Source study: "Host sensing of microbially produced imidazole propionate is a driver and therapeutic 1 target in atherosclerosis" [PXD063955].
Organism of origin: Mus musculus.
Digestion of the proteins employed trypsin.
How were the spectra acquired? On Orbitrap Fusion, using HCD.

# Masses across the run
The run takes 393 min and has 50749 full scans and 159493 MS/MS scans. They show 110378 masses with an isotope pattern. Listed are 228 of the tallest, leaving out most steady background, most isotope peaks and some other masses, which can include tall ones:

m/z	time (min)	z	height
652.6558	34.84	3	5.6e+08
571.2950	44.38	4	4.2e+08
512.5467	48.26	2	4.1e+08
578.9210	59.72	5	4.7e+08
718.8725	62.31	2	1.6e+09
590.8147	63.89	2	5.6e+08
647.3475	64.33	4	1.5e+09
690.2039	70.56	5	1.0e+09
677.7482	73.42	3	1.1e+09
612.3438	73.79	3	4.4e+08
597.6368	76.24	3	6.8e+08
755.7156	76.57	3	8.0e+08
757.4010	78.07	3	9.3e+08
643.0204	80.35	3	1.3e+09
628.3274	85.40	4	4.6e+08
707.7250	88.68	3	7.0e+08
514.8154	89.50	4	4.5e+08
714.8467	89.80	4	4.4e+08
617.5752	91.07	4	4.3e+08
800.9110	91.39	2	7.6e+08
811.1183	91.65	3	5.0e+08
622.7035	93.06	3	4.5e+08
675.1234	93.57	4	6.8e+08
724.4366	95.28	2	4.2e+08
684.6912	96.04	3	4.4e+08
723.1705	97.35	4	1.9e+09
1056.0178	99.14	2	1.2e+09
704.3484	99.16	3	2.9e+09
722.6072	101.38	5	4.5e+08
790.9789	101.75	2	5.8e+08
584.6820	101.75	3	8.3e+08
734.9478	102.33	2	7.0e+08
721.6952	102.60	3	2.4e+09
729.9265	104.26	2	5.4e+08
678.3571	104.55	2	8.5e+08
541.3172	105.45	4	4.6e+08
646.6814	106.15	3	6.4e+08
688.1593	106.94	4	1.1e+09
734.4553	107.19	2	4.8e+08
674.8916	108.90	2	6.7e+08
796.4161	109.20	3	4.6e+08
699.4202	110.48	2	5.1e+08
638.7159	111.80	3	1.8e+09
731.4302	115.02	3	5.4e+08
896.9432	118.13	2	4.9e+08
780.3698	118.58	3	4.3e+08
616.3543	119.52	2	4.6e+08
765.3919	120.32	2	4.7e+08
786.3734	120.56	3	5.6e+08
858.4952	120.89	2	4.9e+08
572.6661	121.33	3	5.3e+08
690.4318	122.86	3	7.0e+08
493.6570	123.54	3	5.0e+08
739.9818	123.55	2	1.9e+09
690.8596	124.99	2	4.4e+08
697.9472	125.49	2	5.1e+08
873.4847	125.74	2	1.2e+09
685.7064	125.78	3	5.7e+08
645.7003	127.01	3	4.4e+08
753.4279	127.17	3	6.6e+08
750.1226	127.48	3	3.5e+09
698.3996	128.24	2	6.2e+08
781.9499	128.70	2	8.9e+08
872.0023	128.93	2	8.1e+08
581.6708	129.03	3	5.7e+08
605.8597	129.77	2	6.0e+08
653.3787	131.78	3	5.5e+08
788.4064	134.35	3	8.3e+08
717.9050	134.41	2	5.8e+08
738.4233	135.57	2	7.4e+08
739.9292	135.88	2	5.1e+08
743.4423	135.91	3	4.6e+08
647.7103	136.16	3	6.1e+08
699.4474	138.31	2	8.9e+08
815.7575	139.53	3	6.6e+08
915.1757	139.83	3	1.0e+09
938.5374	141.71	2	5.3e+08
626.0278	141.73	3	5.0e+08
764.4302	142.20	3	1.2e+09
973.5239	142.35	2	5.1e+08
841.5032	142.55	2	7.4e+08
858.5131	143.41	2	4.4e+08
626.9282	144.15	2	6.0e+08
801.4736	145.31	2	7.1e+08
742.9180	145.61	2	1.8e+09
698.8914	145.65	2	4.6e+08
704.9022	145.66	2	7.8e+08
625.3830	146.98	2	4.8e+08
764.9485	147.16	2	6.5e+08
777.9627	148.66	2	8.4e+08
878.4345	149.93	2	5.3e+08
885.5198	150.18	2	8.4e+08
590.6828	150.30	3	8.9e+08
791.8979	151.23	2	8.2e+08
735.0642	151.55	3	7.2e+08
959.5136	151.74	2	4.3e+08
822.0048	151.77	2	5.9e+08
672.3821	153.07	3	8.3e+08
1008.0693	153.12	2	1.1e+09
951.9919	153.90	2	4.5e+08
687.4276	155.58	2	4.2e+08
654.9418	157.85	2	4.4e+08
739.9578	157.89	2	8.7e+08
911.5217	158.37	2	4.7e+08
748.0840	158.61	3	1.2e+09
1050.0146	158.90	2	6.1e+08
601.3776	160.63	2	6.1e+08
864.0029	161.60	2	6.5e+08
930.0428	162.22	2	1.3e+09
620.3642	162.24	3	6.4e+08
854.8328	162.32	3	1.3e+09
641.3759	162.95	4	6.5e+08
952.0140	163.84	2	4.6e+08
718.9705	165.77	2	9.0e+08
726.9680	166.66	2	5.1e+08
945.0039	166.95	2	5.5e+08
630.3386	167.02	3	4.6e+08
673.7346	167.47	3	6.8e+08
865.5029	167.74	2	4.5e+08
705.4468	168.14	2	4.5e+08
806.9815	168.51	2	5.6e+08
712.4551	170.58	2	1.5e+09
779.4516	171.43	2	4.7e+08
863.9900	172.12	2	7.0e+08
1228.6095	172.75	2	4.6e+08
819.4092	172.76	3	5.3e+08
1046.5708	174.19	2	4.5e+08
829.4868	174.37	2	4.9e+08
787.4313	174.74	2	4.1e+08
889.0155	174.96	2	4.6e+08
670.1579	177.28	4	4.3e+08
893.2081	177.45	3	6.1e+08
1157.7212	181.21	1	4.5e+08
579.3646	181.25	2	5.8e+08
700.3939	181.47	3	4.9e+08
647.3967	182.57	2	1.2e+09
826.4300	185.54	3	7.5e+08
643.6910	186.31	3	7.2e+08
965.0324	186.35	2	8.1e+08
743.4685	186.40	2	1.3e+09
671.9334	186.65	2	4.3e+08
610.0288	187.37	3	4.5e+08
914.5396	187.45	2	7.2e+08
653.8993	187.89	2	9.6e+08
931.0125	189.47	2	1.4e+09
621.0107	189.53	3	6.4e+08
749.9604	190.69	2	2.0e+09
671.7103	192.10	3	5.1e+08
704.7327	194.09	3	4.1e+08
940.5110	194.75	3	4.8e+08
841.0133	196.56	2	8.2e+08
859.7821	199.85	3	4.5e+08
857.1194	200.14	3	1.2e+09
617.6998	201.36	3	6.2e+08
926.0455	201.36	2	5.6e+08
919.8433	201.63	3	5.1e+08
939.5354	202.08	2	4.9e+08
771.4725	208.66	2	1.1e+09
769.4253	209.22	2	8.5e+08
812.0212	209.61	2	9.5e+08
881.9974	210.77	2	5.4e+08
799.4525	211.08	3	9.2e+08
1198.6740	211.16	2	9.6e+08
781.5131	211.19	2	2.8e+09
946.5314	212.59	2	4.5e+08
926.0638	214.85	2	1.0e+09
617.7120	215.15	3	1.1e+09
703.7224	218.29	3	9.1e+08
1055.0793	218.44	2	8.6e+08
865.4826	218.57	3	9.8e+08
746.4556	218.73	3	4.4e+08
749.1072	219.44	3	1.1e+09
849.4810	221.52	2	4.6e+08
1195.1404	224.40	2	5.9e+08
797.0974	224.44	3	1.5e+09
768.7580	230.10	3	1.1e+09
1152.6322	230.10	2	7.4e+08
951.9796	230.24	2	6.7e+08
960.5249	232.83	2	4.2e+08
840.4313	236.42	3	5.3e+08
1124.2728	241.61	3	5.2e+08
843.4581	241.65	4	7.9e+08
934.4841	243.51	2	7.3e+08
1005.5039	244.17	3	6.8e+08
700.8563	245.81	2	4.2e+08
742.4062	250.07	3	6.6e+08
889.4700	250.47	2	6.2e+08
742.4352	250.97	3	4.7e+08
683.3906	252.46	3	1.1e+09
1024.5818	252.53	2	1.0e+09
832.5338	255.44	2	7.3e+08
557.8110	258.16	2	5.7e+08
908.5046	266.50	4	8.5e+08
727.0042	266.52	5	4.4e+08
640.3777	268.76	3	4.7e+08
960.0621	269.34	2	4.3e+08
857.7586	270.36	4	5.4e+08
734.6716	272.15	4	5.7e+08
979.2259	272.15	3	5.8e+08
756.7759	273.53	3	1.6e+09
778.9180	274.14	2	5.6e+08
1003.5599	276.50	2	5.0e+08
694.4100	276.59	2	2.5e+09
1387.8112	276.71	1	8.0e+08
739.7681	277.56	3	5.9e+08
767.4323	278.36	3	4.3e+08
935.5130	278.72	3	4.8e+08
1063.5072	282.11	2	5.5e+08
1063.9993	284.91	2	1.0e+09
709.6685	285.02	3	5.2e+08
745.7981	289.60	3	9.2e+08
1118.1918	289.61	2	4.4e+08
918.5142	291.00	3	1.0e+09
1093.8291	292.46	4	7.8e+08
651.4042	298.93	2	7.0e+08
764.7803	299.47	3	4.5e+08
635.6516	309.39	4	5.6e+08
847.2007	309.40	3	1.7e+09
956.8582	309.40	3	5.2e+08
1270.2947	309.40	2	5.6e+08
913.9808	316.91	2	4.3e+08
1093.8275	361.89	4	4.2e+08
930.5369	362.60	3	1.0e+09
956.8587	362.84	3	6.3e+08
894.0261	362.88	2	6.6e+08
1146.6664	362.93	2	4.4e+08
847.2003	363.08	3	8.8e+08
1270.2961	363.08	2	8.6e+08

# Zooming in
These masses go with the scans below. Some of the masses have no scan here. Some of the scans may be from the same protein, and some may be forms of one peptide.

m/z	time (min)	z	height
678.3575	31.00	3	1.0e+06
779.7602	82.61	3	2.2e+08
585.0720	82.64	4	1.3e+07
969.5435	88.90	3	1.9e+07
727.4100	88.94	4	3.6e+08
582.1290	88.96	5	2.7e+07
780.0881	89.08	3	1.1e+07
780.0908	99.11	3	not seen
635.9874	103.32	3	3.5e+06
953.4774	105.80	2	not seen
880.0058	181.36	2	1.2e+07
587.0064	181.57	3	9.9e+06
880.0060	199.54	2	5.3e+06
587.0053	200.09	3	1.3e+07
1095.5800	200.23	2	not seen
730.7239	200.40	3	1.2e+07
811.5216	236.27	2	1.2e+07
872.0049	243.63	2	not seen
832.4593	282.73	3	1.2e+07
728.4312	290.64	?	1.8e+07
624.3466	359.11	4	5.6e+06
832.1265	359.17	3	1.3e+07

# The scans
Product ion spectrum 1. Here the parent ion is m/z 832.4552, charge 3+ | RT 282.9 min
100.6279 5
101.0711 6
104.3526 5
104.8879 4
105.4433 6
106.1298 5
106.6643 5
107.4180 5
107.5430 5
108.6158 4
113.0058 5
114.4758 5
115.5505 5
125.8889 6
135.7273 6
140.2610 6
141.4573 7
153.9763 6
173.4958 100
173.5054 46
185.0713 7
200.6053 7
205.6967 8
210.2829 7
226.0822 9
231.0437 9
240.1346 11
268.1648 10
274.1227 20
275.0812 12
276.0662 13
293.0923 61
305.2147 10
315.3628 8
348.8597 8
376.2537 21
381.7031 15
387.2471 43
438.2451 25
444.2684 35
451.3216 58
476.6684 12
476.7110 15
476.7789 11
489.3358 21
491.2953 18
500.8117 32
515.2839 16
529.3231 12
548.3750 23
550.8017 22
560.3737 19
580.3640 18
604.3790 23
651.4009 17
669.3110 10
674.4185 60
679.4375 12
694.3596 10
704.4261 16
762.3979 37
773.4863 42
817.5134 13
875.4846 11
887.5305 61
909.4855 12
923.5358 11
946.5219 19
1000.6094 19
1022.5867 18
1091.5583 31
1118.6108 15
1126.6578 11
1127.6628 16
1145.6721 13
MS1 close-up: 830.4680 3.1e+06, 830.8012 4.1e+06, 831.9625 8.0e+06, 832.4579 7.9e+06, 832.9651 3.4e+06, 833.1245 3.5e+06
Best candidate: (+304.21)-AQEQ(+0.98)LATALQNLEEAEK(+304.21) [weak] / (+304.21)-AQ(+0.98)EQLATALQNLEEAEK(+304.21) [weak]
From: Tropomyosin alpha-4 chain (Tpm4, Q6IRU2)
Peak identities for the first candidate: 101.07: Q immonium, 305.21: intact tag, 376.25: b1, 451.32: y1, 580.36: y2, 651.40: y3, 762.40: b4, 875.48: b5, 909.49: y5, 946.52: b6, 1118.61: b8

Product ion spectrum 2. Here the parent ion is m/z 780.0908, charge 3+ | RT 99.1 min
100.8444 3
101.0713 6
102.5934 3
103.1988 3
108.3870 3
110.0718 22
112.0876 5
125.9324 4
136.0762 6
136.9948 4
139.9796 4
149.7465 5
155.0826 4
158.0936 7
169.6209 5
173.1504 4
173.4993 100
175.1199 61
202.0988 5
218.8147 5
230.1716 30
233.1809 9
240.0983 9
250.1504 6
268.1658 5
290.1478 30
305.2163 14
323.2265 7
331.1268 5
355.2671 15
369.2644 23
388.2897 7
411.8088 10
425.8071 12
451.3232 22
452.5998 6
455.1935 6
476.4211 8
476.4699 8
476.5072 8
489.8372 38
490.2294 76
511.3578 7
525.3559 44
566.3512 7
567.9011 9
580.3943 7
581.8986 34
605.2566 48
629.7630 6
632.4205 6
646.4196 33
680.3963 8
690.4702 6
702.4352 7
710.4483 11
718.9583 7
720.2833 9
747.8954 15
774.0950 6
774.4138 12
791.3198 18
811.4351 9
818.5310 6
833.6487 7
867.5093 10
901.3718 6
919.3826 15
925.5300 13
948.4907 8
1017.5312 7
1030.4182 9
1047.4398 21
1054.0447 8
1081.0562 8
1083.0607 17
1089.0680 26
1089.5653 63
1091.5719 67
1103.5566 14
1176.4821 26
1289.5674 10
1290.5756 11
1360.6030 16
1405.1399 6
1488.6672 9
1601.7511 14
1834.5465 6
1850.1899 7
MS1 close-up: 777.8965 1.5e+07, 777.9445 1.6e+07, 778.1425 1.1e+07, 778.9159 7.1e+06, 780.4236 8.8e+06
Best candidate: (+304.21)-K(+304.21)IQALQ(+0.98)QQADDAEDR [very strong]
From: Tropomyosin alpha-4 chain (Tpm4, Q6IRU2)
Peak identities: 101.07: Q immonium, 112.09: R-NH3 immonium, 158.09: y1-NH3, 175.12: y1, 290.15: y2, 305.22: intact tag, 369.26: b1 2+, 425.81: b2 2+, 489.84: b3 2+, 490.23: y4, 525.36: b4 2+, 581.90: b5 2+, 605.26: y5, 646.42: b6 2+, 710.45: b7 2+, 720.28: y6, 774.10: p-H2O 3+, 774.41: p-NH3 3+, 791.32: y7, 867.51: b10 2+, 901.37: y8-H2O, 919.38: y8, 1030.42: y9-NH3, 1047.44: y9, 1176.48: y10, 1289.57: y11, 1290.58: y11 isotope, 1360.60: y12, 1488.67: y13, 1601.75: y14

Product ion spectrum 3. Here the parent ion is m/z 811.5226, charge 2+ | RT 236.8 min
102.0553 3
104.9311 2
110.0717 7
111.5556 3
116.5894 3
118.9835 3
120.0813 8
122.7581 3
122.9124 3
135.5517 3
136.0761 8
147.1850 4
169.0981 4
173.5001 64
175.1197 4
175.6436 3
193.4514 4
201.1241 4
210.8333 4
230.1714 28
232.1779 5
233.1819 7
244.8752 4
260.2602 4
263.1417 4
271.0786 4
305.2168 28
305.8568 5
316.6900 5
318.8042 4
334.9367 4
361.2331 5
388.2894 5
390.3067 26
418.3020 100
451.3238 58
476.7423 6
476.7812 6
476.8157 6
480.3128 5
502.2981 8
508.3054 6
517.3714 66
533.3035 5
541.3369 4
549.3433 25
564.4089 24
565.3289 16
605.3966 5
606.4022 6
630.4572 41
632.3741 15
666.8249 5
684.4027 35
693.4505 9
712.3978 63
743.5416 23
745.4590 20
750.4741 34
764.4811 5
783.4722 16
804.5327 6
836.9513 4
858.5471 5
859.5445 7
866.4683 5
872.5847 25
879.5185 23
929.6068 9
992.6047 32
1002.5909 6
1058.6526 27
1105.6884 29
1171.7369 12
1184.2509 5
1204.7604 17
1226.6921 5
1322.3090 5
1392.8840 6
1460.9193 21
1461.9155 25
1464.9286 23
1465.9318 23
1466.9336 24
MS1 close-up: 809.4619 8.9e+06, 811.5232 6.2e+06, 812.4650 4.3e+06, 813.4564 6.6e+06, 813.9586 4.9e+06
Best candidate: (+304.21)-LVILEGELK(+304.21) [very strong]
From: Tropomyosin alpha-4 chain (Tpm4, Q6IRU2)
Peak identities: 102.06: E immonium, 305.22: intact tag, 390.31: a1, 418.30: b1, 451.32: y1, 517.37: b2, 564.41: y2, 630.46: b3, 693.45: y3, 743.54: b4, 750.47: y4, 872.58: b5, 879.52: y5, 929.61: b6, 992.60: y6, 1058.65: b7, 1105.69: y7, 1171.74: b8, 1204.76: y8

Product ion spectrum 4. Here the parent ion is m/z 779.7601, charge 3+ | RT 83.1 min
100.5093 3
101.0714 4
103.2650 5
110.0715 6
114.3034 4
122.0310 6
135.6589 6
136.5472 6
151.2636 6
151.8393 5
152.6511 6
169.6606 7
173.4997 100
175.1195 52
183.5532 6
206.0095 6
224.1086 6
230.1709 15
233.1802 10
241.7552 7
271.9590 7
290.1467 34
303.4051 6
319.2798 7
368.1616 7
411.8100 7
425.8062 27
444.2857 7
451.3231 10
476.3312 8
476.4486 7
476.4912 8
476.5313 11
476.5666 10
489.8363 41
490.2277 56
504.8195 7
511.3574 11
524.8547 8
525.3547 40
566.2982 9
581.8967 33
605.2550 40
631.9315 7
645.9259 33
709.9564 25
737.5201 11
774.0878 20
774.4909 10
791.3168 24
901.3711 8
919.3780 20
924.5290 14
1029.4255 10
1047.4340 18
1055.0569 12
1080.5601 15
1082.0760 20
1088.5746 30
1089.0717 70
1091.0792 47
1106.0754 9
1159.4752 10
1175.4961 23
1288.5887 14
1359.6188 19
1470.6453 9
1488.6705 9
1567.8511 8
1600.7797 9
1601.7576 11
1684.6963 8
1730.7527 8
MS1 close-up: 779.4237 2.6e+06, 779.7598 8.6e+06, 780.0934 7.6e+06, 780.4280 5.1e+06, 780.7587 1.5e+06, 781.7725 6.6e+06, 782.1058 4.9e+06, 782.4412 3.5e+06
Compared with scan 2, the neutral mass is about 0.99 Da lighter. Recurring here: that scan's b5 2+, y1, y2, y4, y5, y7, y8 and y9. Moved by the same mass, divided by the ion's charge: scan 2's b6 2+ to 645.93, b7 2+ to 709.96, y10 to 1175.50, y11 to 1288.59, y12 to 1359.62.
Best candidate: (+304.21)-K(+304.21)IQALQQQADDAEDR [very strong]
From: Tropomyosin alpha-4 chain (Tpm4, Q6IRU2)
Peak identities: 101.07: Q immonium, 175.12: y1, 290.15: y2, 425.81: b2 2+, 489.84: b3 2+, 490.23: y4, 525.35: b4 2+, 581.90: b5 2+, 605.26: y5, 645.93: b6 2+, 709.96: b7 2+, 737.52: b1, 774.09: p-NH3 3+, 791.32: y7, 901.37: y8-H2O, 919.38: y8, 924.53: b11 2+, 1029.43: y9-H2O, 1047.43: y9, 1082.08: b14 2+, 1175.50: y10, 1288.59: y11, 1359.62: y12, 1470.65: y13-NH3

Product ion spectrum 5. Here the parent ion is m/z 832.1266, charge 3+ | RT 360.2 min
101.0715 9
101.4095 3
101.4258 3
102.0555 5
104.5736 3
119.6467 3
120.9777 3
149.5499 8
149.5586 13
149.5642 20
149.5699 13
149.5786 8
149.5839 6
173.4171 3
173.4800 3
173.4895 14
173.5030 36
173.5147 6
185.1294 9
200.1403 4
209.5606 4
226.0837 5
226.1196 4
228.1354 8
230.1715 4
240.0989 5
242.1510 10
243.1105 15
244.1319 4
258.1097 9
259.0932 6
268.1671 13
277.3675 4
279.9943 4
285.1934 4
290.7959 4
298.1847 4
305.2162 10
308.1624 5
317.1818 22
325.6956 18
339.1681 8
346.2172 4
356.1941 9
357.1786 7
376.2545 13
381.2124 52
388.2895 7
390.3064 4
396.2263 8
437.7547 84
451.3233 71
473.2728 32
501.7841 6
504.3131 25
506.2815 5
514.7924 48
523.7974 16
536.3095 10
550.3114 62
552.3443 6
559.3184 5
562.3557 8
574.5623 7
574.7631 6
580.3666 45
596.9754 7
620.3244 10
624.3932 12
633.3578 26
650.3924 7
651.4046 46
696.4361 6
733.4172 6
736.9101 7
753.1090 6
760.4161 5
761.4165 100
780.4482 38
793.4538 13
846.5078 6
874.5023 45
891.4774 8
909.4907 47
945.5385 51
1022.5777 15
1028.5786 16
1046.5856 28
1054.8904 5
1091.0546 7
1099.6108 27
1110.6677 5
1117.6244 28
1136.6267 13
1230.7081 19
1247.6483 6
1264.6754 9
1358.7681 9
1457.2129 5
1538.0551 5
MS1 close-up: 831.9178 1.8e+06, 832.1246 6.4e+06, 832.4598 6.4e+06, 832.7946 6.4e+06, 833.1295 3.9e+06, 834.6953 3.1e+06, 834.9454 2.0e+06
Best candidate: (+304.21)-AQEQLATALQNLEEAEK(+304.21) [very strong]
From: Tropomyosin alpha-4 chain (Tpm4, Q6IRU2)
Peak identities: 101.07: Q immonium, 102.06: E immonium, 185.13: int. LA, 200.14: int. NL-CO, 226.12: int. ATA-H2O, 228.14: int. NL, 240.10: int. QE-H2O, 242.15: int. QL, 243.11: int. QN, 244.13: int. ATA, 258.11: int. QE, 259.09: int. EE, 305.22: intact tag, 339.17: int. NLE-H2O, 356.19: int. LQN, 357.18: int. NLE, 376.25: b1, 451.32: y1, 504.31: b2, 562.36: y2-H2O, 580.37: y2, 633.36: b3, 651.40: y3, 733.42: a4, 761.42: b4, 780.45: y4, 846.51: a5, 874.50: b5, 891.48: y5-H2O, 909.49: y5, 945.54: b6, 1022.58: y6, 1028.58: b7-H2O, 1046.59: b7, 1099.61: b8-H2O, 1117.62: b8, 1136.63: y7, 1230.71: b9, 1247.65: y8-NH3, 1264.68: y8, 1358.77: b10

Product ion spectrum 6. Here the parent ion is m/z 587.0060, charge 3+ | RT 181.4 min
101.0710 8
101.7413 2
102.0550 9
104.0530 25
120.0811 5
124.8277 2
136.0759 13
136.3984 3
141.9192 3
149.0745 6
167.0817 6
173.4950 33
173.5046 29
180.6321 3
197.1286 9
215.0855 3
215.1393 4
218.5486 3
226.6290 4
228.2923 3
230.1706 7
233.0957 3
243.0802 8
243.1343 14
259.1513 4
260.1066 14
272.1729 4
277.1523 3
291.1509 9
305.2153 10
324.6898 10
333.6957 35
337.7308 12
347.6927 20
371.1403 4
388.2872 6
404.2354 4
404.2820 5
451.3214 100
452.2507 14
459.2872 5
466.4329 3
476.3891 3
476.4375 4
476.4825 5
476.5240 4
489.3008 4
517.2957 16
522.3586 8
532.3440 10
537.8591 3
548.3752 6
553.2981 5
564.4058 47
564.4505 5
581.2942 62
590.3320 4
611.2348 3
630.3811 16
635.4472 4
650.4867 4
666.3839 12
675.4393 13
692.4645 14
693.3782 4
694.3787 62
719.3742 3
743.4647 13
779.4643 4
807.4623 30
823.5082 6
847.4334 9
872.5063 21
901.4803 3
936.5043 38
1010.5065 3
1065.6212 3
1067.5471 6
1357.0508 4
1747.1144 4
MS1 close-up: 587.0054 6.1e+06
Best candidate: (+304.21)-M(+15.99)EILEMQLK(+304.21) [very strong]
From: Tropomyosin alpha-4 chain (Tpm4, Q6IRU2)
Peak identities: 101.07: Q immonium, 102.06: E immonium, 104.05: M immonium, 215.14: int. EI-CO, 243.13: int. EI, 260.11: int. MQ, 305.22: intact tag, 451.32: y1, 452.25: b1, 517.30: b2-CH4SO, 553.30: a2, 564.41: y2, 581.29: b2, 630.38: b3-CH4SO, 666.38: a3, 675.44: y3-NH3, 692.46: y3, 694.38: b3, 743.46: b4-CH4SO, 779.46: a4, 807.46: b4, 823.51: y4, 872.51: b5-CH4SO, 936.50: b5, 1067.55: b6

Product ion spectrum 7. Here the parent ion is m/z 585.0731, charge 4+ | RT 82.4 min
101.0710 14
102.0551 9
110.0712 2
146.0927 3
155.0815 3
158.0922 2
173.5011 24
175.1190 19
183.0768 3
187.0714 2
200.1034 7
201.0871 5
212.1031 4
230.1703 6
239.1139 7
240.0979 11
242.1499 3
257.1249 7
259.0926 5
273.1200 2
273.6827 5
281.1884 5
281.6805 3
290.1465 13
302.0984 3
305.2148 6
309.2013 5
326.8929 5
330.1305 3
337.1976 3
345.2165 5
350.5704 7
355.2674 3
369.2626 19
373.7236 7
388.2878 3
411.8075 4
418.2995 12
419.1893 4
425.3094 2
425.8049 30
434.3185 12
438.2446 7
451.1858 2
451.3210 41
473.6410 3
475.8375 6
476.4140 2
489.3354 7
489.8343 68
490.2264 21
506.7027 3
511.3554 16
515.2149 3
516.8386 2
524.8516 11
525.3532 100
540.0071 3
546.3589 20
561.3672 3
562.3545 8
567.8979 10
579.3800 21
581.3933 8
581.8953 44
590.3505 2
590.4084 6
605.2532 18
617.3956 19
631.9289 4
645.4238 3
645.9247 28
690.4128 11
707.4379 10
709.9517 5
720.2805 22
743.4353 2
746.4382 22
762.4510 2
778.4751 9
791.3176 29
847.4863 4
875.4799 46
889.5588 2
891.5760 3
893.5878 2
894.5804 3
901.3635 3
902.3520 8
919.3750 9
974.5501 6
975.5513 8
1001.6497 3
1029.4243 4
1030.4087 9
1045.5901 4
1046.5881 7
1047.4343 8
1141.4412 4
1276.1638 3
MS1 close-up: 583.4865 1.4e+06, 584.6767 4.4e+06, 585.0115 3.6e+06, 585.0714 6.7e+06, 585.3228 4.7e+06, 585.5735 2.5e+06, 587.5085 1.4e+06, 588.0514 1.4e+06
Same neutral mass as scan 4, at another charge. Shared peaks include scan 4's b7 2+, y1, y2, y4, y5, y7, y8 and y9.
Best candidate: (+304.21)-K(+304.21)IQALQQQADDAEDR [very strong]
From: Tropomyosin alpha-4 chain (Tpm4, Q6IRU2)
Peak identities: 101.07: Q immonium, 102.06: E immonium, 158.09: y1-NH3, 175.12: y1, 183.08: int. AE-H2O, 187.07: int. AD, 200.10: int. QA, 201.09: int. AE, 242.15: int. IQ, 257.12: int. QQ, 273.12: y2-NH3, 290.15: y2, 302.10: int. ADD, 305.21: intact tag, 369.26: b1 2+, 419.19: y3, 425.80: b2 2+, 451.19: y8-H2O 2+, 489.83: b3 2+, 490.23: y4, 515.21: y9-H2O 2+, 516.84: b4-NH3 2+, 525.35: b4 2+, 581.90: b5 2+, 605.25: y5, 645.92: b6 2+, 709.95: b7 2+, 720.28: y6, 791.32: y7, 901.36: y8-H2O, 902.35: y8-NH3, 919.38: y8, 1029.42: y9-H2O, 1030.41: y9-NH3, 1047.43: y9

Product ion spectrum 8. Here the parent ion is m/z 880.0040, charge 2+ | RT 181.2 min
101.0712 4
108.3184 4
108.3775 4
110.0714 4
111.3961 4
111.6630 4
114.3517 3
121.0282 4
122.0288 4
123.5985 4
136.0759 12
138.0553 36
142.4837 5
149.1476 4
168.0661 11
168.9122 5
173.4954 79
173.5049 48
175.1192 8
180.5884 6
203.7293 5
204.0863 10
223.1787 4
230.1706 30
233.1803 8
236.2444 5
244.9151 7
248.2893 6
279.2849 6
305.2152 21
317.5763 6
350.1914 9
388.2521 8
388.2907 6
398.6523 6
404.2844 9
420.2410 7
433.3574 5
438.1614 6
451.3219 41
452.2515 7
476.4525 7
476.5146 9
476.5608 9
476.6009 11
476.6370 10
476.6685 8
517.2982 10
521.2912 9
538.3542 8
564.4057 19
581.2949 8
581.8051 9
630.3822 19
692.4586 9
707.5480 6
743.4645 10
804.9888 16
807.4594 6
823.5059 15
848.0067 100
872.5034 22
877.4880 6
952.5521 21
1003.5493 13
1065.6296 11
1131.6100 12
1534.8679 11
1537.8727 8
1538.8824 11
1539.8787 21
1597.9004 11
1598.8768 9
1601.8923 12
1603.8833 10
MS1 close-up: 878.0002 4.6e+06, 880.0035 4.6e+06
Same neutral mass as scan 6, in a different charge state and at about the same time. Shared peaks include that scan's b1, b2, b4, y1, y2, y3 and y4.
Best candidate: (+304.21)-M(+15.99)EILEMQLK(+304.21) [strong]
From: Tropomyosin alpha-4 chain (Tpm4, Q6IRU2)
Peak identities: 101.07: Q immonium, 305.22: intact tag, 451.32: y1, 452.25: b1, 517.30: b2-CH4SO, 564.41: y2, 581.29: b2, 630.38: b3-CH4SO, 692.46: y3, 743.46: b4-CH4SO, 807.46: b4, 823.51: y4, 848.01: p-CH4SO 2+, 872.50: b5-CH4SO, 952.55: y5, 1003.55: b6-CH4SO, 1065.63: y6, 1131.61: b7-CH4SO

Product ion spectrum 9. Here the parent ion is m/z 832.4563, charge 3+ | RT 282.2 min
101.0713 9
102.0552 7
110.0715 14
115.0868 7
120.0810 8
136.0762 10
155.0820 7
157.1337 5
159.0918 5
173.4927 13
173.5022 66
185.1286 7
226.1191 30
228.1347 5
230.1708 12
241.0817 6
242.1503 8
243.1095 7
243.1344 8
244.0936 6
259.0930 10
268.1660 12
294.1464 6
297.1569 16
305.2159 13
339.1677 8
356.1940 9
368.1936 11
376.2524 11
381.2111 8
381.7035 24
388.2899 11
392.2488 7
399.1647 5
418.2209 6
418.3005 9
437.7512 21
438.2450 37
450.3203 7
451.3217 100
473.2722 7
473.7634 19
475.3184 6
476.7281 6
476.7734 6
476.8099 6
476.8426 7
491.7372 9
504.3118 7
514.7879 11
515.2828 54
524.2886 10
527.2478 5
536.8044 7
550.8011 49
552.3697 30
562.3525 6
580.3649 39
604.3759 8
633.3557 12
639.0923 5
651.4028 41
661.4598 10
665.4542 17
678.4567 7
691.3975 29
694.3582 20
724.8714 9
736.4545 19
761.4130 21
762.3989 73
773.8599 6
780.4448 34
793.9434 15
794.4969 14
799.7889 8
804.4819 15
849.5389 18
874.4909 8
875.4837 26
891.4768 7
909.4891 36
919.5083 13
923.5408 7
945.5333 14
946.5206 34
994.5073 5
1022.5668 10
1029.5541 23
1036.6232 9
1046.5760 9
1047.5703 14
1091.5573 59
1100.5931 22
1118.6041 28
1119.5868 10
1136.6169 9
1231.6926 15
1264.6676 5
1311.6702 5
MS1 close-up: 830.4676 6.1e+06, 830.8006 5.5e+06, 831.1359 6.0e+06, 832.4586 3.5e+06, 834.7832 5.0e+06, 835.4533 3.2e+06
Relative to scan 5, the neutral mass is about 0.99 Da heavier. The peaks in common include that scan's y1, y2, y3, y4, y5, y6, y7 and y8. Moved by the same mass: that scan's b4 to 762.40, b5 to 875.48, b6 to 946.52, b7 to 1047.57, b8 to 1118.60.
Best candidate: (+304.21)-AQEQ(+0.98)LATALQNLEEAEK(+304.21) [very strong]
From: Tropomyosin alpha-4 chain (Tpm4, Q6IRU2)
Peak identities: 101.07: Q immonium, 102.06: E immonium, 305.22: intact tag, 356.19: int. LQN, 376.25: b1, 451.32: y1, 504.31: b2, 562.35: y2-H2O, 580.36: y2, 633.36: b3, 651.40: y3, 762.40: b4, 780.44: y4, 875.48: b5, 891.48: y5-H2O, 909.49: y5, 946.52: b6, 1022.57: y6, 1029.55: b7-H2O, 1047.57: b7, 1100.59: b8-H2O, 1118.60: b8, 1119.59: y7-NH3, 1136.62: y7, 1231.69: b9, 1264.67: y8

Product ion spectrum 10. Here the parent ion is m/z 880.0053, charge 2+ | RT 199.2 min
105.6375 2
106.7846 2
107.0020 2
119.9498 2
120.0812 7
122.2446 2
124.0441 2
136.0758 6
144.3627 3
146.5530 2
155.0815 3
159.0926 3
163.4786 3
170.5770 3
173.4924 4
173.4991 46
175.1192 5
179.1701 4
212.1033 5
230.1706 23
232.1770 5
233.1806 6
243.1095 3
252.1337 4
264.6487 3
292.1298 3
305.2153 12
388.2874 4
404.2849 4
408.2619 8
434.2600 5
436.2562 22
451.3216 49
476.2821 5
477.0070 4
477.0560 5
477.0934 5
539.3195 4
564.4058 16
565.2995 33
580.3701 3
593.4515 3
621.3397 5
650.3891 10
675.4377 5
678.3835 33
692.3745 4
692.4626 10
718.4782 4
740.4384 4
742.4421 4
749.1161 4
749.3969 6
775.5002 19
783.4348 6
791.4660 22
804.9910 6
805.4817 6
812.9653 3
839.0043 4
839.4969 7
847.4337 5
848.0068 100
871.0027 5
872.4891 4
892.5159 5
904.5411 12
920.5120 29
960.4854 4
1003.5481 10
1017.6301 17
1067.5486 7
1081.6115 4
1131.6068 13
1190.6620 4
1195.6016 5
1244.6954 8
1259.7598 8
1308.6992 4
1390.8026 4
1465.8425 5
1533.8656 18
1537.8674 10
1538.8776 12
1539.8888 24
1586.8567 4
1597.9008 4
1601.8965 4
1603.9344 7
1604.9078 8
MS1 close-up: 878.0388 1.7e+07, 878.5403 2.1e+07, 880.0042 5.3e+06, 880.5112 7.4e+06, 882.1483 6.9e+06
The same neutral mass as scan 6, at another charge, but 18 min later. A modification may sit on another residue here, which would move the fragments between the two sites. The peaks in common include that scan's b6, y1, y2 and y3.
Best candidate: (+304.21)-MEILEM(+15.99)QLK(+304.21) [very strong]
From: Tropomyosin alpha-4 chain (Tpm4, Q6IRU2)
Peak identities: 305.22: intact tag, 408.26: a1, 436.26: b1, 451.32: y1, 564.41: y2, 565.30: b2, 650.39: a3, 675.44: y3-NH3, 678.38: b3, 692.46: y3, 775.50: y4-CH4SO, 791.47: b4, 839.50: y4, 848.01: p-CH4SO 2+, 871.00: p-H2O 2+, 892.52: a5, 904.54: y5-CH4SO, 920.51: b5, 1003.55: b6-CH4SO, 1017.63: y6-CH4SO, 1067.55: b6, 1131.61: b7-CH4SO, 1195.60: b7, 1244.70: b8-CH4SO, 1259.76: y8-CH4SO, 1308.70: b8

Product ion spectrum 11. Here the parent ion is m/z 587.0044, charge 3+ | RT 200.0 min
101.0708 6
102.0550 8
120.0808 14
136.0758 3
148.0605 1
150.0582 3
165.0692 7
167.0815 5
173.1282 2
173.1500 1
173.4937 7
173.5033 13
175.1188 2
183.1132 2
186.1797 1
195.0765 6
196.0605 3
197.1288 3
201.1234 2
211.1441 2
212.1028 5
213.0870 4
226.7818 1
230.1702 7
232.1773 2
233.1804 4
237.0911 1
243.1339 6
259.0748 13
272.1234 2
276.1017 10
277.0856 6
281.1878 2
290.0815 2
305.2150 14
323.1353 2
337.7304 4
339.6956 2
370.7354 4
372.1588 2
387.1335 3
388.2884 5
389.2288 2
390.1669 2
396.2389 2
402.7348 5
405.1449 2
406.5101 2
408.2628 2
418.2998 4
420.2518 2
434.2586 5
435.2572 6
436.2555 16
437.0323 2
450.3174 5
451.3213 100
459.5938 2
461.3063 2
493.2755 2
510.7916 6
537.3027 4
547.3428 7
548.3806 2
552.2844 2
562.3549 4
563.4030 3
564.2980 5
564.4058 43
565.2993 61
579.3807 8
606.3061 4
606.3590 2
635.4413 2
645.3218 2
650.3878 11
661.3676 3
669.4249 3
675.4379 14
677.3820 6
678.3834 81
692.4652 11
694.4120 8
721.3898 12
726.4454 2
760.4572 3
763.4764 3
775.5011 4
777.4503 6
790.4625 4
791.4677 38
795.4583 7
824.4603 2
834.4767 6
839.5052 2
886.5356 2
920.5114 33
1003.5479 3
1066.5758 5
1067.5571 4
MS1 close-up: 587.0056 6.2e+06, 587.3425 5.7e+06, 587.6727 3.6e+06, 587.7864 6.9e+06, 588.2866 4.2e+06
Same neutral mass as scan 8, in a different charge state, but 19 min later. A modification may sit on another residue here, which would move the fragments between the two sites. Shared peaks include scan 8's y1, y2 and y3.
Best candidate: (+304.21)-MEILEM(+15.99)QLK(+304.21) [very strong]
From: Tropomyosin alpha-4 chain (Tpm4, Q6IRU2)
Peak identities: 101.07: Q immonium, 102.06: E immonium, 243.13: int. EI, 259.07: int. EM(+15.99)-H2O, 276.10: int. M(+15.99)Q, 277.09: int. EM(+15.99), 305.22: intact tag, 387.13: int. EM(+15.99)Q-H2O, 405.14: int. EM(+15.99)Q, 408.26: a1, 420.25: y4 2+, 436.26: b1, 451.32: y1, 537.30: a2, 564.41: y2, 565.30: b2, 650.39: a3, 675.44: y3-NH3, 678.38: b3, 692.47: y3, 763.48: a4, 775.50: y4-CH4SO, 791.47: b4, 839.51: y4, 920.51: b5, 1003.55: b6-CH4SO

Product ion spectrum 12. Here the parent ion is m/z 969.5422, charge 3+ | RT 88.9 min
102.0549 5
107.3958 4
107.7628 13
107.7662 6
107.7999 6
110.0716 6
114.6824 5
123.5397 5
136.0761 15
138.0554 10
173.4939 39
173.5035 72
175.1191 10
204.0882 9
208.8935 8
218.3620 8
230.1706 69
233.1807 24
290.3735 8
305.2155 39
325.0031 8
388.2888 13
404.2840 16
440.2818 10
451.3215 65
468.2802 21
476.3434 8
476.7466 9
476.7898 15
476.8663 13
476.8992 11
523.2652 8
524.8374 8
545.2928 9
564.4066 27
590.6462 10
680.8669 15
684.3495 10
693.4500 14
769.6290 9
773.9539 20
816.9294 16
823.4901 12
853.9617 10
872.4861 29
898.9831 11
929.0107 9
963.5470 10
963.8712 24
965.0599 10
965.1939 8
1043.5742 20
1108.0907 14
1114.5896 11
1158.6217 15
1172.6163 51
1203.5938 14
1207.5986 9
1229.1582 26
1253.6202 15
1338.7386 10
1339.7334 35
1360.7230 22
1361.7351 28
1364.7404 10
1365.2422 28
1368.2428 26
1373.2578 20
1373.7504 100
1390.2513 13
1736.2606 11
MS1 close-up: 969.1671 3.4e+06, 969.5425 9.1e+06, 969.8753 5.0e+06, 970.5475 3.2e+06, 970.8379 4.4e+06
Best candidate: (+304.21)-YSEK(+304.21)EDK(+304.21)YEEEIK(+304.21) [very strong]
From: Tropomyosin alpha-4 chain (Tpm4, Q6IRU2)
Peak identities: 102.05: E immonium, 136.08: Y immonium, 305.22: intact tag, 440.28: a1, 451.32: y1, 468.28: b1, 564.41: y2, 680.87: b6 2+, 684.35: b3, 693.45: y3, 773.95: y7 2+, 963.55: p-H2O 3+, 963.87: p-NH3 3+, 1114.59: y6, 1360.72: b6, 1361.74: b6 isotope

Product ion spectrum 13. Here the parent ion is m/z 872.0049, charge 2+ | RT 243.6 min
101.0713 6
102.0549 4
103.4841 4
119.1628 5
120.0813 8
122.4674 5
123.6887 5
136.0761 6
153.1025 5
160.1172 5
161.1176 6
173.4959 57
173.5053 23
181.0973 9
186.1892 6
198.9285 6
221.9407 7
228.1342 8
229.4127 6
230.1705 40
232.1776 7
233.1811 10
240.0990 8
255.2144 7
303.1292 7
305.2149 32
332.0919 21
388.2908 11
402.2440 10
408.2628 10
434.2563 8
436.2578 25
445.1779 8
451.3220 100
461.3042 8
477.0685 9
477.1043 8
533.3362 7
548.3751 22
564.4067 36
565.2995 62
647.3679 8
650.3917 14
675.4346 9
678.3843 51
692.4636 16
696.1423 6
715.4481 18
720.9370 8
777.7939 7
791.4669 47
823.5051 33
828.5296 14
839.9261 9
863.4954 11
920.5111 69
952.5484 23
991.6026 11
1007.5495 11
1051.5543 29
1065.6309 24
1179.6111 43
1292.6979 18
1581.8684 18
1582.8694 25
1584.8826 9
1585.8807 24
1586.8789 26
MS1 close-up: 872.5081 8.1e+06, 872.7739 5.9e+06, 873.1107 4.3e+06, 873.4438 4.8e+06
Compared with scan 11, this peptide measures about 16.00 Da lighter. Recurring here: scan 11's b1, b2, b3, b4, b5, y1, y2 and y3. Shifted by that mass: that scan's y4 to 823.51.
Best candidate: (+304.21)-MEILEMQLK(+304.21) [very strong]
From: Tropomyosin alpha-4 chain (Tpm4, Q6IRU2)
Peak identities: 101.07: Q immonium, 102.05: E immonium, 305.21: intact tag, 408.26: a1, 436.26: b1, 451.32: y1, 564.41: y2, 565.30: b2, 650.39: a3, 675.43: y3-NH3, 678.38: b3, 692.46: y3, 791.47: b4, 823.51: y4, 863.50: p-NH3 2+, 920.51: b5, 952.55: y5, 1051.55: b6, 1065.63: y6, 1179.61: b7, 1292.70: b8

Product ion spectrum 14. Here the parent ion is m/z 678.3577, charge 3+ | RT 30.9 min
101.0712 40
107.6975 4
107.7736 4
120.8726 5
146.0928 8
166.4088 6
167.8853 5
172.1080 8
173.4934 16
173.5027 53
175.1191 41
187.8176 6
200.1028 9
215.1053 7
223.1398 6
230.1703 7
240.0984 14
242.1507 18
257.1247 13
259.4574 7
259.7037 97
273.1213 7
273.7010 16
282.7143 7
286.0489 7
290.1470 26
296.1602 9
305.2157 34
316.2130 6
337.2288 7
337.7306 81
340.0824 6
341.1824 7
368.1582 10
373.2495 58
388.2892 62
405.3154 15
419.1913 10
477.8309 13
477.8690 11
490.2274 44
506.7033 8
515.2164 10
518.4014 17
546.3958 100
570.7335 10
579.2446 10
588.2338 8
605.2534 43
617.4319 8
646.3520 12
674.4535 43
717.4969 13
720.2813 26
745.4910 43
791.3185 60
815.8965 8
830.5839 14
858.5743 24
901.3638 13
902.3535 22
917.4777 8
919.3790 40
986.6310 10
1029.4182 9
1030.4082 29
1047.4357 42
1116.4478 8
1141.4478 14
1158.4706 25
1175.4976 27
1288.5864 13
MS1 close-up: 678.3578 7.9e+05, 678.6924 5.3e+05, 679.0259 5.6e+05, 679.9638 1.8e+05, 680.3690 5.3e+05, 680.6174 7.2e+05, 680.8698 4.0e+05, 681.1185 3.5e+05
Compared with scan 4, this peptide measures about 304.21 Da lighter. The peaks in common include that scan's y2, y4, y5, y7, y8, y9, y10 and y11. Shifted by that mass, divided by the ion's charge: scan 4's b2 2+ to 273.70, b3 2+ to 337.73, b4 2+ to 373.25.
Best candidate: K(+304.21)IQALQQQADDAEDR [weak] / (+304.21)-KIQALQQQADDAEDR [weak]
From: Tropomyosin alpha-4 chain (Tpm4, Q6IRU2)
Peak identities for the first candidate: 101.07: Q immonium, 172.11: int. QA-CO, 175.12: y1, 200.10: int. QA, 242.15: int. IQ, 257.12: int. QQ, 273.12: y2-NH3, 273.70: b2 2+, 290.15: y2, 305.22: intact tag, 337.73: b3 2+, 373.25: b4 2+, 405.32: a1, 419.19: y3, 490.23: y4, 515.22: y9-H2O 2+, 518.40: a2, 546.40: b2, 579.24: y10-H2O 2+, 605.25: y5, 674.45: b3, 717.50: a4, 720.28: y6, 745.49: b4, 791.32: y7, 830.58: a5, 858.57: b5, 901.36: y8-H2O, 902.35: y8-NH3, 919.38: y8, 986.63: b6, 1029.42: y9-H2O, 1030.41: y9-NH3, 1047.44: y9, 1158.47: y10-NH3, 1175.50: y10, 1288.59: y11

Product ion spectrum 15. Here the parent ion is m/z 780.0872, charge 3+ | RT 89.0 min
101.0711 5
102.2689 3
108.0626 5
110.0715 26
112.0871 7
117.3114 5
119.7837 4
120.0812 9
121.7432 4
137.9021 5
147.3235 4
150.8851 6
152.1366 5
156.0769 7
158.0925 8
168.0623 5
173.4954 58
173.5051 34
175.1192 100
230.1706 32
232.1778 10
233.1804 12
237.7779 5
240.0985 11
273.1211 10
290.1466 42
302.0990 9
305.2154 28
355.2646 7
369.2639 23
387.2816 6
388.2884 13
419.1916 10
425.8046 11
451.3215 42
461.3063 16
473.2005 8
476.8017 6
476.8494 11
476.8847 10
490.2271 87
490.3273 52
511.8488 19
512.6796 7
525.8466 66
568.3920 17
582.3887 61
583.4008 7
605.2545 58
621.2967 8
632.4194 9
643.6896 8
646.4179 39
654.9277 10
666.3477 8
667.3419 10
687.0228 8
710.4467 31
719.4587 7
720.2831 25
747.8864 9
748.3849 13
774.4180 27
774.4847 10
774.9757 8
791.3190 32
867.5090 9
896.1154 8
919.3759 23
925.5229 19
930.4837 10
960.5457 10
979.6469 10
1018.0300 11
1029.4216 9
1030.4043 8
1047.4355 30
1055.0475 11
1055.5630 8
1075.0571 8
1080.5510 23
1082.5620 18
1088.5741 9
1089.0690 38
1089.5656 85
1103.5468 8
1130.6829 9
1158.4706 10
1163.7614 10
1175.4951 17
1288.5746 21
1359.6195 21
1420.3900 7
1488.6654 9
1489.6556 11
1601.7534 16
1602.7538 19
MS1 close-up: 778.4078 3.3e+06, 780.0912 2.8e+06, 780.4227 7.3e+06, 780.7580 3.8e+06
Same precursor as scan 2, but 10 min earlier. A modification may sit on another residue here, which would move the fragments between the two sites. The peaks in common include that scan's y4, y5, y6, y7, y8, y9, y13 and y14.
Best candidate: (+304.21)-K(+304.21)IQ(+0.98)ALQQQADDAEDR [very strong]
From: Tropomyosin alpha-4 chain (Tpm4, Q6IRU2)
Peak identities: 101.07: Q immonium, 112.09: R-NH3 immonium, 158.09: y1-NH3, 175.12: y1, 273.12: y2-NH3, 290.15: y2, 302.10: int. ADD, 305.22: intact tag, 369.26: b1 2+, 419.19: y3, 425.80: b2 2+, 473.20: y4-NH3, 490.23: y4, 490.33: b3 2+, 525.85: b4 2+, 582.39: b5 2+, 605.25: y5, 646.42: b6 2+, 710.45: b7 2+, 720.28: y6, 774.42: p-NH3 3+, 774.48: b8 2+, 791.32: y7, 867.51: b10 2+, 919.38: y8, 960.55: b12 2+, 979.65: b3, 1029.42: y9-H2O, 1030.40: y9-NH3, 1047.44: y9, 1158.47: y10-NH3, 1163.76: b5, 1175.50: y10, 1288.57: y11, 1359.62: y12, 1488.67: y13, 1601.75: y14, 1602.75: y14 isotope

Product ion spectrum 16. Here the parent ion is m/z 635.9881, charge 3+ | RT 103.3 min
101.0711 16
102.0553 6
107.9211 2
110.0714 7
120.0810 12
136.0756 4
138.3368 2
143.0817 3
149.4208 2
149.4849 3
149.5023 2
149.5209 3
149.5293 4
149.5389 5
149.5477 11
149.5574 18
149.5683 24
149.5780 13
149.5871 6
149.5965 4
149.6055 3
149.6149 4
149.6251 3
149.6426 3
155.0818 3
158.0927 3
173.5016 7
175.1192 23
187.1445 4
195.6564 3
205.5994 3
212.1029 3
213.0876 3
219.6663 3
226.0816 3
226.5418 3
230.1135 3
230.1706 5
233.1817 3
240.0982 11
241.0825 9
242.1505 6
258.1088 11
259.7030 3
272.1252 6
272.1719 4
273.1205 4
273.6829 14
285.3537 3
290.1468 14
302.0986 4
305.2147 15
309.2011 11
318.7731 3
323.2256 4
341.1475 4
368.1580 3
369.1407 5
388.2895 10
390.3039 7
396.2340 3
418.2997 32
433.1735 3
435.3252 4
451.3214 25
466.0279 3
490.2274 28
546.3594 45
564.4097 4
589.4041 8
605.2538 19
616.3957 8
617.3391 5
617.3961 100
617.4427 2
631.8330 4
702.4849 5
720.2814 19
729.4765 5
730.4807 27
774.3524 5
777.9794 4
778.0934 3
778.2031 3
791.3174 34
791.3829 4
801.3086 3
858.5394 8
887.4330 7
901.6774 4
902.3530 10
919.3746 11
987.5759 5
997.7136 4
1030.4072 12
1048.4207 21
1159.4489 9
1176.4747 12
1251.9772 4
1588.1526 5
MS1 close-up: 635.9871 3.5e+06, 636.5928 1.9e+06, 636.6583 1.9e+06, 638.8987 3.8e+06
Compared with scan 15, this peptide measures about 432.30 Da lighter. Recurring here: that scan's y1, y2, y4, y5, y6, y7 and y8.
Best candidate: (+304.21)-IQALQQ(+0.98)QADDAEDR [very strong]
From: Tropomyosin alpha-4 chain (Tpm4, Q6IRU2)
Peak identities: 101.07: Q immonium, 102.06: E immonium, 158.09: y1-NH3, 175.12: y1, 230.11: int. QQ(+0.98)-CO, 242.15: int. LQ, 258.11: int. QQ(+0.98), 273.12: y2-NH3, 290.15: y2, 302.10: int. ADD, 305.21: intact tag, 390.30: a1, 418.30: b1, 490.23: y4, 546.36: b2, 589.40: a3, 605.25: y5, 617.40: b3, 702.48: a4, 720.28: y6, 730.48: b4, 791.32: y7, 858.54: b5, 902.35: y8-NH3, 919.37: y8, 987.58: b6, 1030.41: y9-H2O, 1048.42: y9, 1159.45: y10-NH3, 1176.47: y10

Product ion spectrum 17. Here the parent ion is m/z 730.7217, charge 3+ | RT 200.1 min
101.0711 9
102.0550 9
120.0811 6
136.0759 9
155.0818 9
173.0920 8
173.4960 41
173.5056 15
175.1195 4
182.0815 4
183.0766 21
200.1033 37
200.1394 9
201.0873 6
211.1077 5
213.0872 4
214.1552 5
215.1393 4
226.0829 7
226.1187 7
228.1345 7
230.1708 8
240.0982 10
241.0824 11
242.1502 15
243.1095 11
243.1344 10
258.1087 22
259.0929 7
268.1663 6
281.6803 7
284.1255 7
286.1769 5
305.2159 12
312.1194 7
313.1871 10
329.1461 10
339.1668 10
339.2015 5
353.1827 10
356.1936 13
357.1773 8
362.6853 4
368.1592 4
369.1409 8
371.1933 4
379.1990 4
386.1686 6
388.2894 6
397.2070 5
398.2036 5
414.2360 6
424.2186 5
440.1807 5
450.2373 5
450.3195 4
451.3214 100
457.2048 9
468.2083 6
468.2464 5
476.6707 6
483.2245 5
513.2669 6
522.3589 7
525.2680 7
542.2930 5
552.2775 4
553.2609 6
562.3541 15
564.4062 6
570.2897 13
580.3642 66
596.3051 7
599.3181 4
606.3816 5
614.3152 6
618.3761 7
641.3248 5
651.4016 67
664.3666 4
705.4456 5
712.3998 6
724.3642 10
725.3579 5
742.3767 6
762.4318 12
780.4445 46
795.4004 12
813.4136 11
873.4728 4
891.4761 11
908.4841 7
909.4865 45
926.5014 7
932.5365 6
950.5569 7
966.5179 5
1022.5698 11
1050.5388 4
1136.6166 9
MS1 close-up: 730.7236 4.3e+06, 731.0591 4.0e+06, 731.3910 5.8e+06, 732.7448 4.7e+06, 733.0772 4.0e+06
Compared with scan 5, this peptide measures about 304.21 Da lighter. The peaks in common include that scan's y1, y2, y3, y4, y5, y6 and y7. Shifted by that mass: that scan's b2 to 200.10, b3 to 329.15, b4 to 457.20, b5 to 570.29, b6 to 641.32.
Best candidate: AQEQLATALQNLEEAEK(+304.21) [very strong]
From: Tropomyosin alpha-4 chain (Tpm4, Q6IRU2)
Peak identities: 101.07: Q immonium, 102.06: E immonium, 155.08: int. AT-H2O, 173.09: int. AT, 183.08: b2-NH3, 200.10: b2, 200.14: int. NL-CO, 201.09: int. EA, 214.16: int. QL-CO, 215.14: int. LE-CO, 228.13: int. NL, 240.10: int. QE-H2O, 241.08: int. EE-H2O, 242.15: int. QL, 243.11: int. QN, 243.13: int. LE, 258.11: int. QE, 259.09: int. EE, 268.17: int. LAT-H2O, 281.68: y2-H2O 2+, 286.18: int. LAT, 305.22: intact tag, 312.12: b3-NH3, 313.19: int. QLA, 329.15: b3, 339.17: int. NLE-H2O, 353.18: int. EQL-H2O, 356.19: int. LQN, 357.18: int. NLE, 368.16: int. QEQ-H2O, 371.19: int. EQL, 386.17: int. QEQ, 414.24: int. QLAT, 440.18: b4-NH3, 451.32: y1, 457.20: b4, 542.29: a5, 552.28: b5-H2O, 553.26: b5-NH3, 562.35: y2-H2O, 570.29: b5, 580.36: y2, 641.32: b6, 651.40: y3, 724.36: b7-H2O, 742.38: b7, 762.43: y4-H2O, 780.44: y4, 795.40: b8-H2O, 813.41: b8, 891.48: y5-H2O, 908.48: b9-H2O, 909.49: y5, 926.50: b9, 1022.57: y6, 1136.62: y7

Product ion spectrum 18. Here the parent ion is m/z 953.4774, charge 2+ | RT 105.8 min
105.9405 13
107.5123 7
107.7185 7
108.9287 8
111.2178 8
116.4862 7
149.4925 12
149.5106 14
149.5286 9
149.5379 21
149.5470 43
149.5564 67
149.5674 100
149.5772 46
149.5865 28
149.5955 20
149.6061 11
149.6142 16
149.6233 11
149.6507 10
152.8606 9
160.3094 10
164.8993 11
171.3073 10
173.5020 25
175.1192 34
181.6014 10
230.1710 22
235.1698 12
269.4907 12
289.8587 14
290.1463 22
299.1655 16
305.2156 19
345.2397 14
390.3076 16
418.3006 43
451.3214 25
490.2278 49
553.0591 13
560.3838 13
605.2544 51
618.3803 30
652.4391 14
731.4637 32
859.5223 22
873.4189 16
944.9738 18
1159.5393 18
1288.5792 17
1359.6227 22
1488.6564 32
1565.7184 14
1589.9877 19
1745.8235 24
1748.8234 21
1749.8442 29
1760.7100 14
Same neutral mass as scan 16, at another charge, but 2 min later. A modification may sit on another residue here, which would move the fragments between the two sites. Recurring here: scan 16's b1, y1, y2, y4 and y5.
Best candidate: (+304.21)-IQ(+0.98)ALQQQADDAEDR [very strong]
From: Tropomyosin alpha-4 chain (Tpm4, Q6IRU2)
Peak identities: 175.12: y1, 290.15: y2, 305.22: intact tag, 390.31: a1, 418.30: b1, 490.23: y4, 605.25: y5, 618.38: b3, 731.46: b4, 859.52: b5, 944.97: p-NH3 2+, 1288.58: y11, 1359.62: y12, 1488.66: y13

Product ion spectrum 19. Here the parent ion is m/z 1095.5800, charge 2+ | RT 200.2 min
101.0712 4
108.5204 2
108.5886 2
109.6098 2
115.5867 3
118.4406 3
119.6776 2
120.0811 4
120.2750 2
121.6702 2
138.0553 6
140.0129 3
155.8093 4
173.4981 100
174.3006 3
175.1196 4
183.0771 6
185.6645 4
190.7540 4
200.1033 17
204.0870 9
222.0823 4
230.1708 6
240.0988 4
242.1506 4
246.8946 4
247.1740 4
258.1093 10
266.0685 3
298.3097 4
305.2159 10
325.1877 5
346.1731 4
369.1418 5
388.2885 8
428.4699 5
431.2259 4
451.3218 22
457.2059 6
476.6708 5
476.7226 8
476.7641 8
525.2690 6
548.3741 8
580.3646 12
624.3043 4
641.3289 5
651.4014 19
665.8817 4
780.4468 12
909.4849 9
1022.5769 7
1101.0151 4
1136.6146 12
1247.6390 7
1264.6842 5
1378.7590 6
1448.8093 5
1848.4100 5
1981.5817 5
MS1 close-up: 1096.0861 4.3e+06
Same neutral mass as scan 17, in a different charge state and at about the same time. The peaks in common include scan 17's b6, y1, y2, y3, y4, y5, y6 and y7.
Best candidate: AQEQLATALQNLEEAEK(+304.21) [very strong]
From: Tropomyosin alpha-4 chain (Tpm4, Q6IRU2)
Peak identities: 101.07: Q immonium, 183.08: b2-NH3, 200.10: b2, 305.22: intact tag, 451.32: y1, 457.21: b4, 580.36: y2, 624.30: b6-NH3, 641.33: b6, 651.40: y3, 780.45: y4, 909.48: y5, 1022.58: y6, 1136.61: y7, 1247.64: y8-NH3, 1264.68: y8, 1448.81: y10

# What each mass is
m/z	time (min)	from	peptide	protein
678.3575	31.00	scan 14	K(+304.21)IQALQQQADDAEDR (site uncertain)	Tpm4
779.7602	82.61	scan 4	(+304.21)-K(+304.21)IQALQQQADDAEDR	Tpm4
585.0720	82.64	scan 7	(+304.21)-K(+304.21)IQALQQQADDAEDR	Tpm4
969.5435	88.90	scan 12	(+304.21)-YSEK(+304.21)EDK(+304.21)YEEEIK(+304.21)	Tpm4
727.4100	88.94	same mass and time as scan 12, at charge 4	(+304.21)-YSEK(+304.21)EDK(+304.21)YEEEIK(+304.21)	Tpm4
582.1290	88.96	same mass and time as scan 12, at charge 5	(+304.21)-YSEK(+304.21)EDK(+304.21)YEEEIK(+304.21)	Tpm4
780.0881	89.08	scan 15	(+304.21)-K(+304.21)IQ(+0.98)ALQQQADDAEDR	Tpm4
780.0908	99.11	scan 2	(+304.21)-K(+304.21)IQALQ(+0.98)QQADDAEDR	Tpm4
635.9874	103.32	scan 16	(+304.21)-IQALQQ(+0.98)QADDAEDR	Tpm4
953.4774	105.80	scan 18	(+304.21)-IQ(+0.98)ALQQQADDAEDR	Tpm4
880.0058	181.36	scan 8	(+304.21)-M(+15.99)EILEMQLK(+304.21)	Tpm4
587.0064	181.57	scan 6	(+304.21)-M(+15.99)EILEMQLK(+304.21)	Tpm4
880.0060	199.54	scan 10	(+304.21)-MEILEM(+15.99)QLK(+304.21)	Tpm4
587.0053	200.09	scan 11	(+304.21)-MEILEM(+15.99)QLK(+304.21)	Tpm4
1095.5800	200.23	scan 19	AQEQLATALQNLEEAEK(+304.21)	Tpm4
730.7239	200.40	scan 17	AQEQLATALQNLEEAEK(+304.21)	Tpm4
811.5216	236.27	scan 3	(+304.21)-LVILEGELK(+304.21)	Tpm4
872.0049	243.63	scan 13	(+304.21)-MEILEMQLK(+304.21)	Tpm4
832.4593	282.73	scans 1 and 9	(+304.21)-AQEQ(+0.98)LATALQNLEEAEK(+304.21)	Tpm4
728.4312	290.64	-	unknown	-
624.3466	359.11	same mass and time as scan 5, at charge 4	(+304.21)-AQEQLATALQNLEEAEK(+304.21)	Tpm4
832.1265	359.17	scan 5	(+304.21)-AQEQLATALQNLEEAEK(+304.21)	Tpm4

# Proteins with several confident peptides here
- Scans 1, 2, 3, 4, 5, 6, 7, 8, 9, 10, 11, 12, 13, 14, 15, 16, 17, 18 and 19: 6 peptides of Tropomyosin alpha-4 chain (Tpm4, Q6IRU2). These scans cover residues 13-27, 66-82, 105-113, 133-141 and 178-190 of its 248 residues.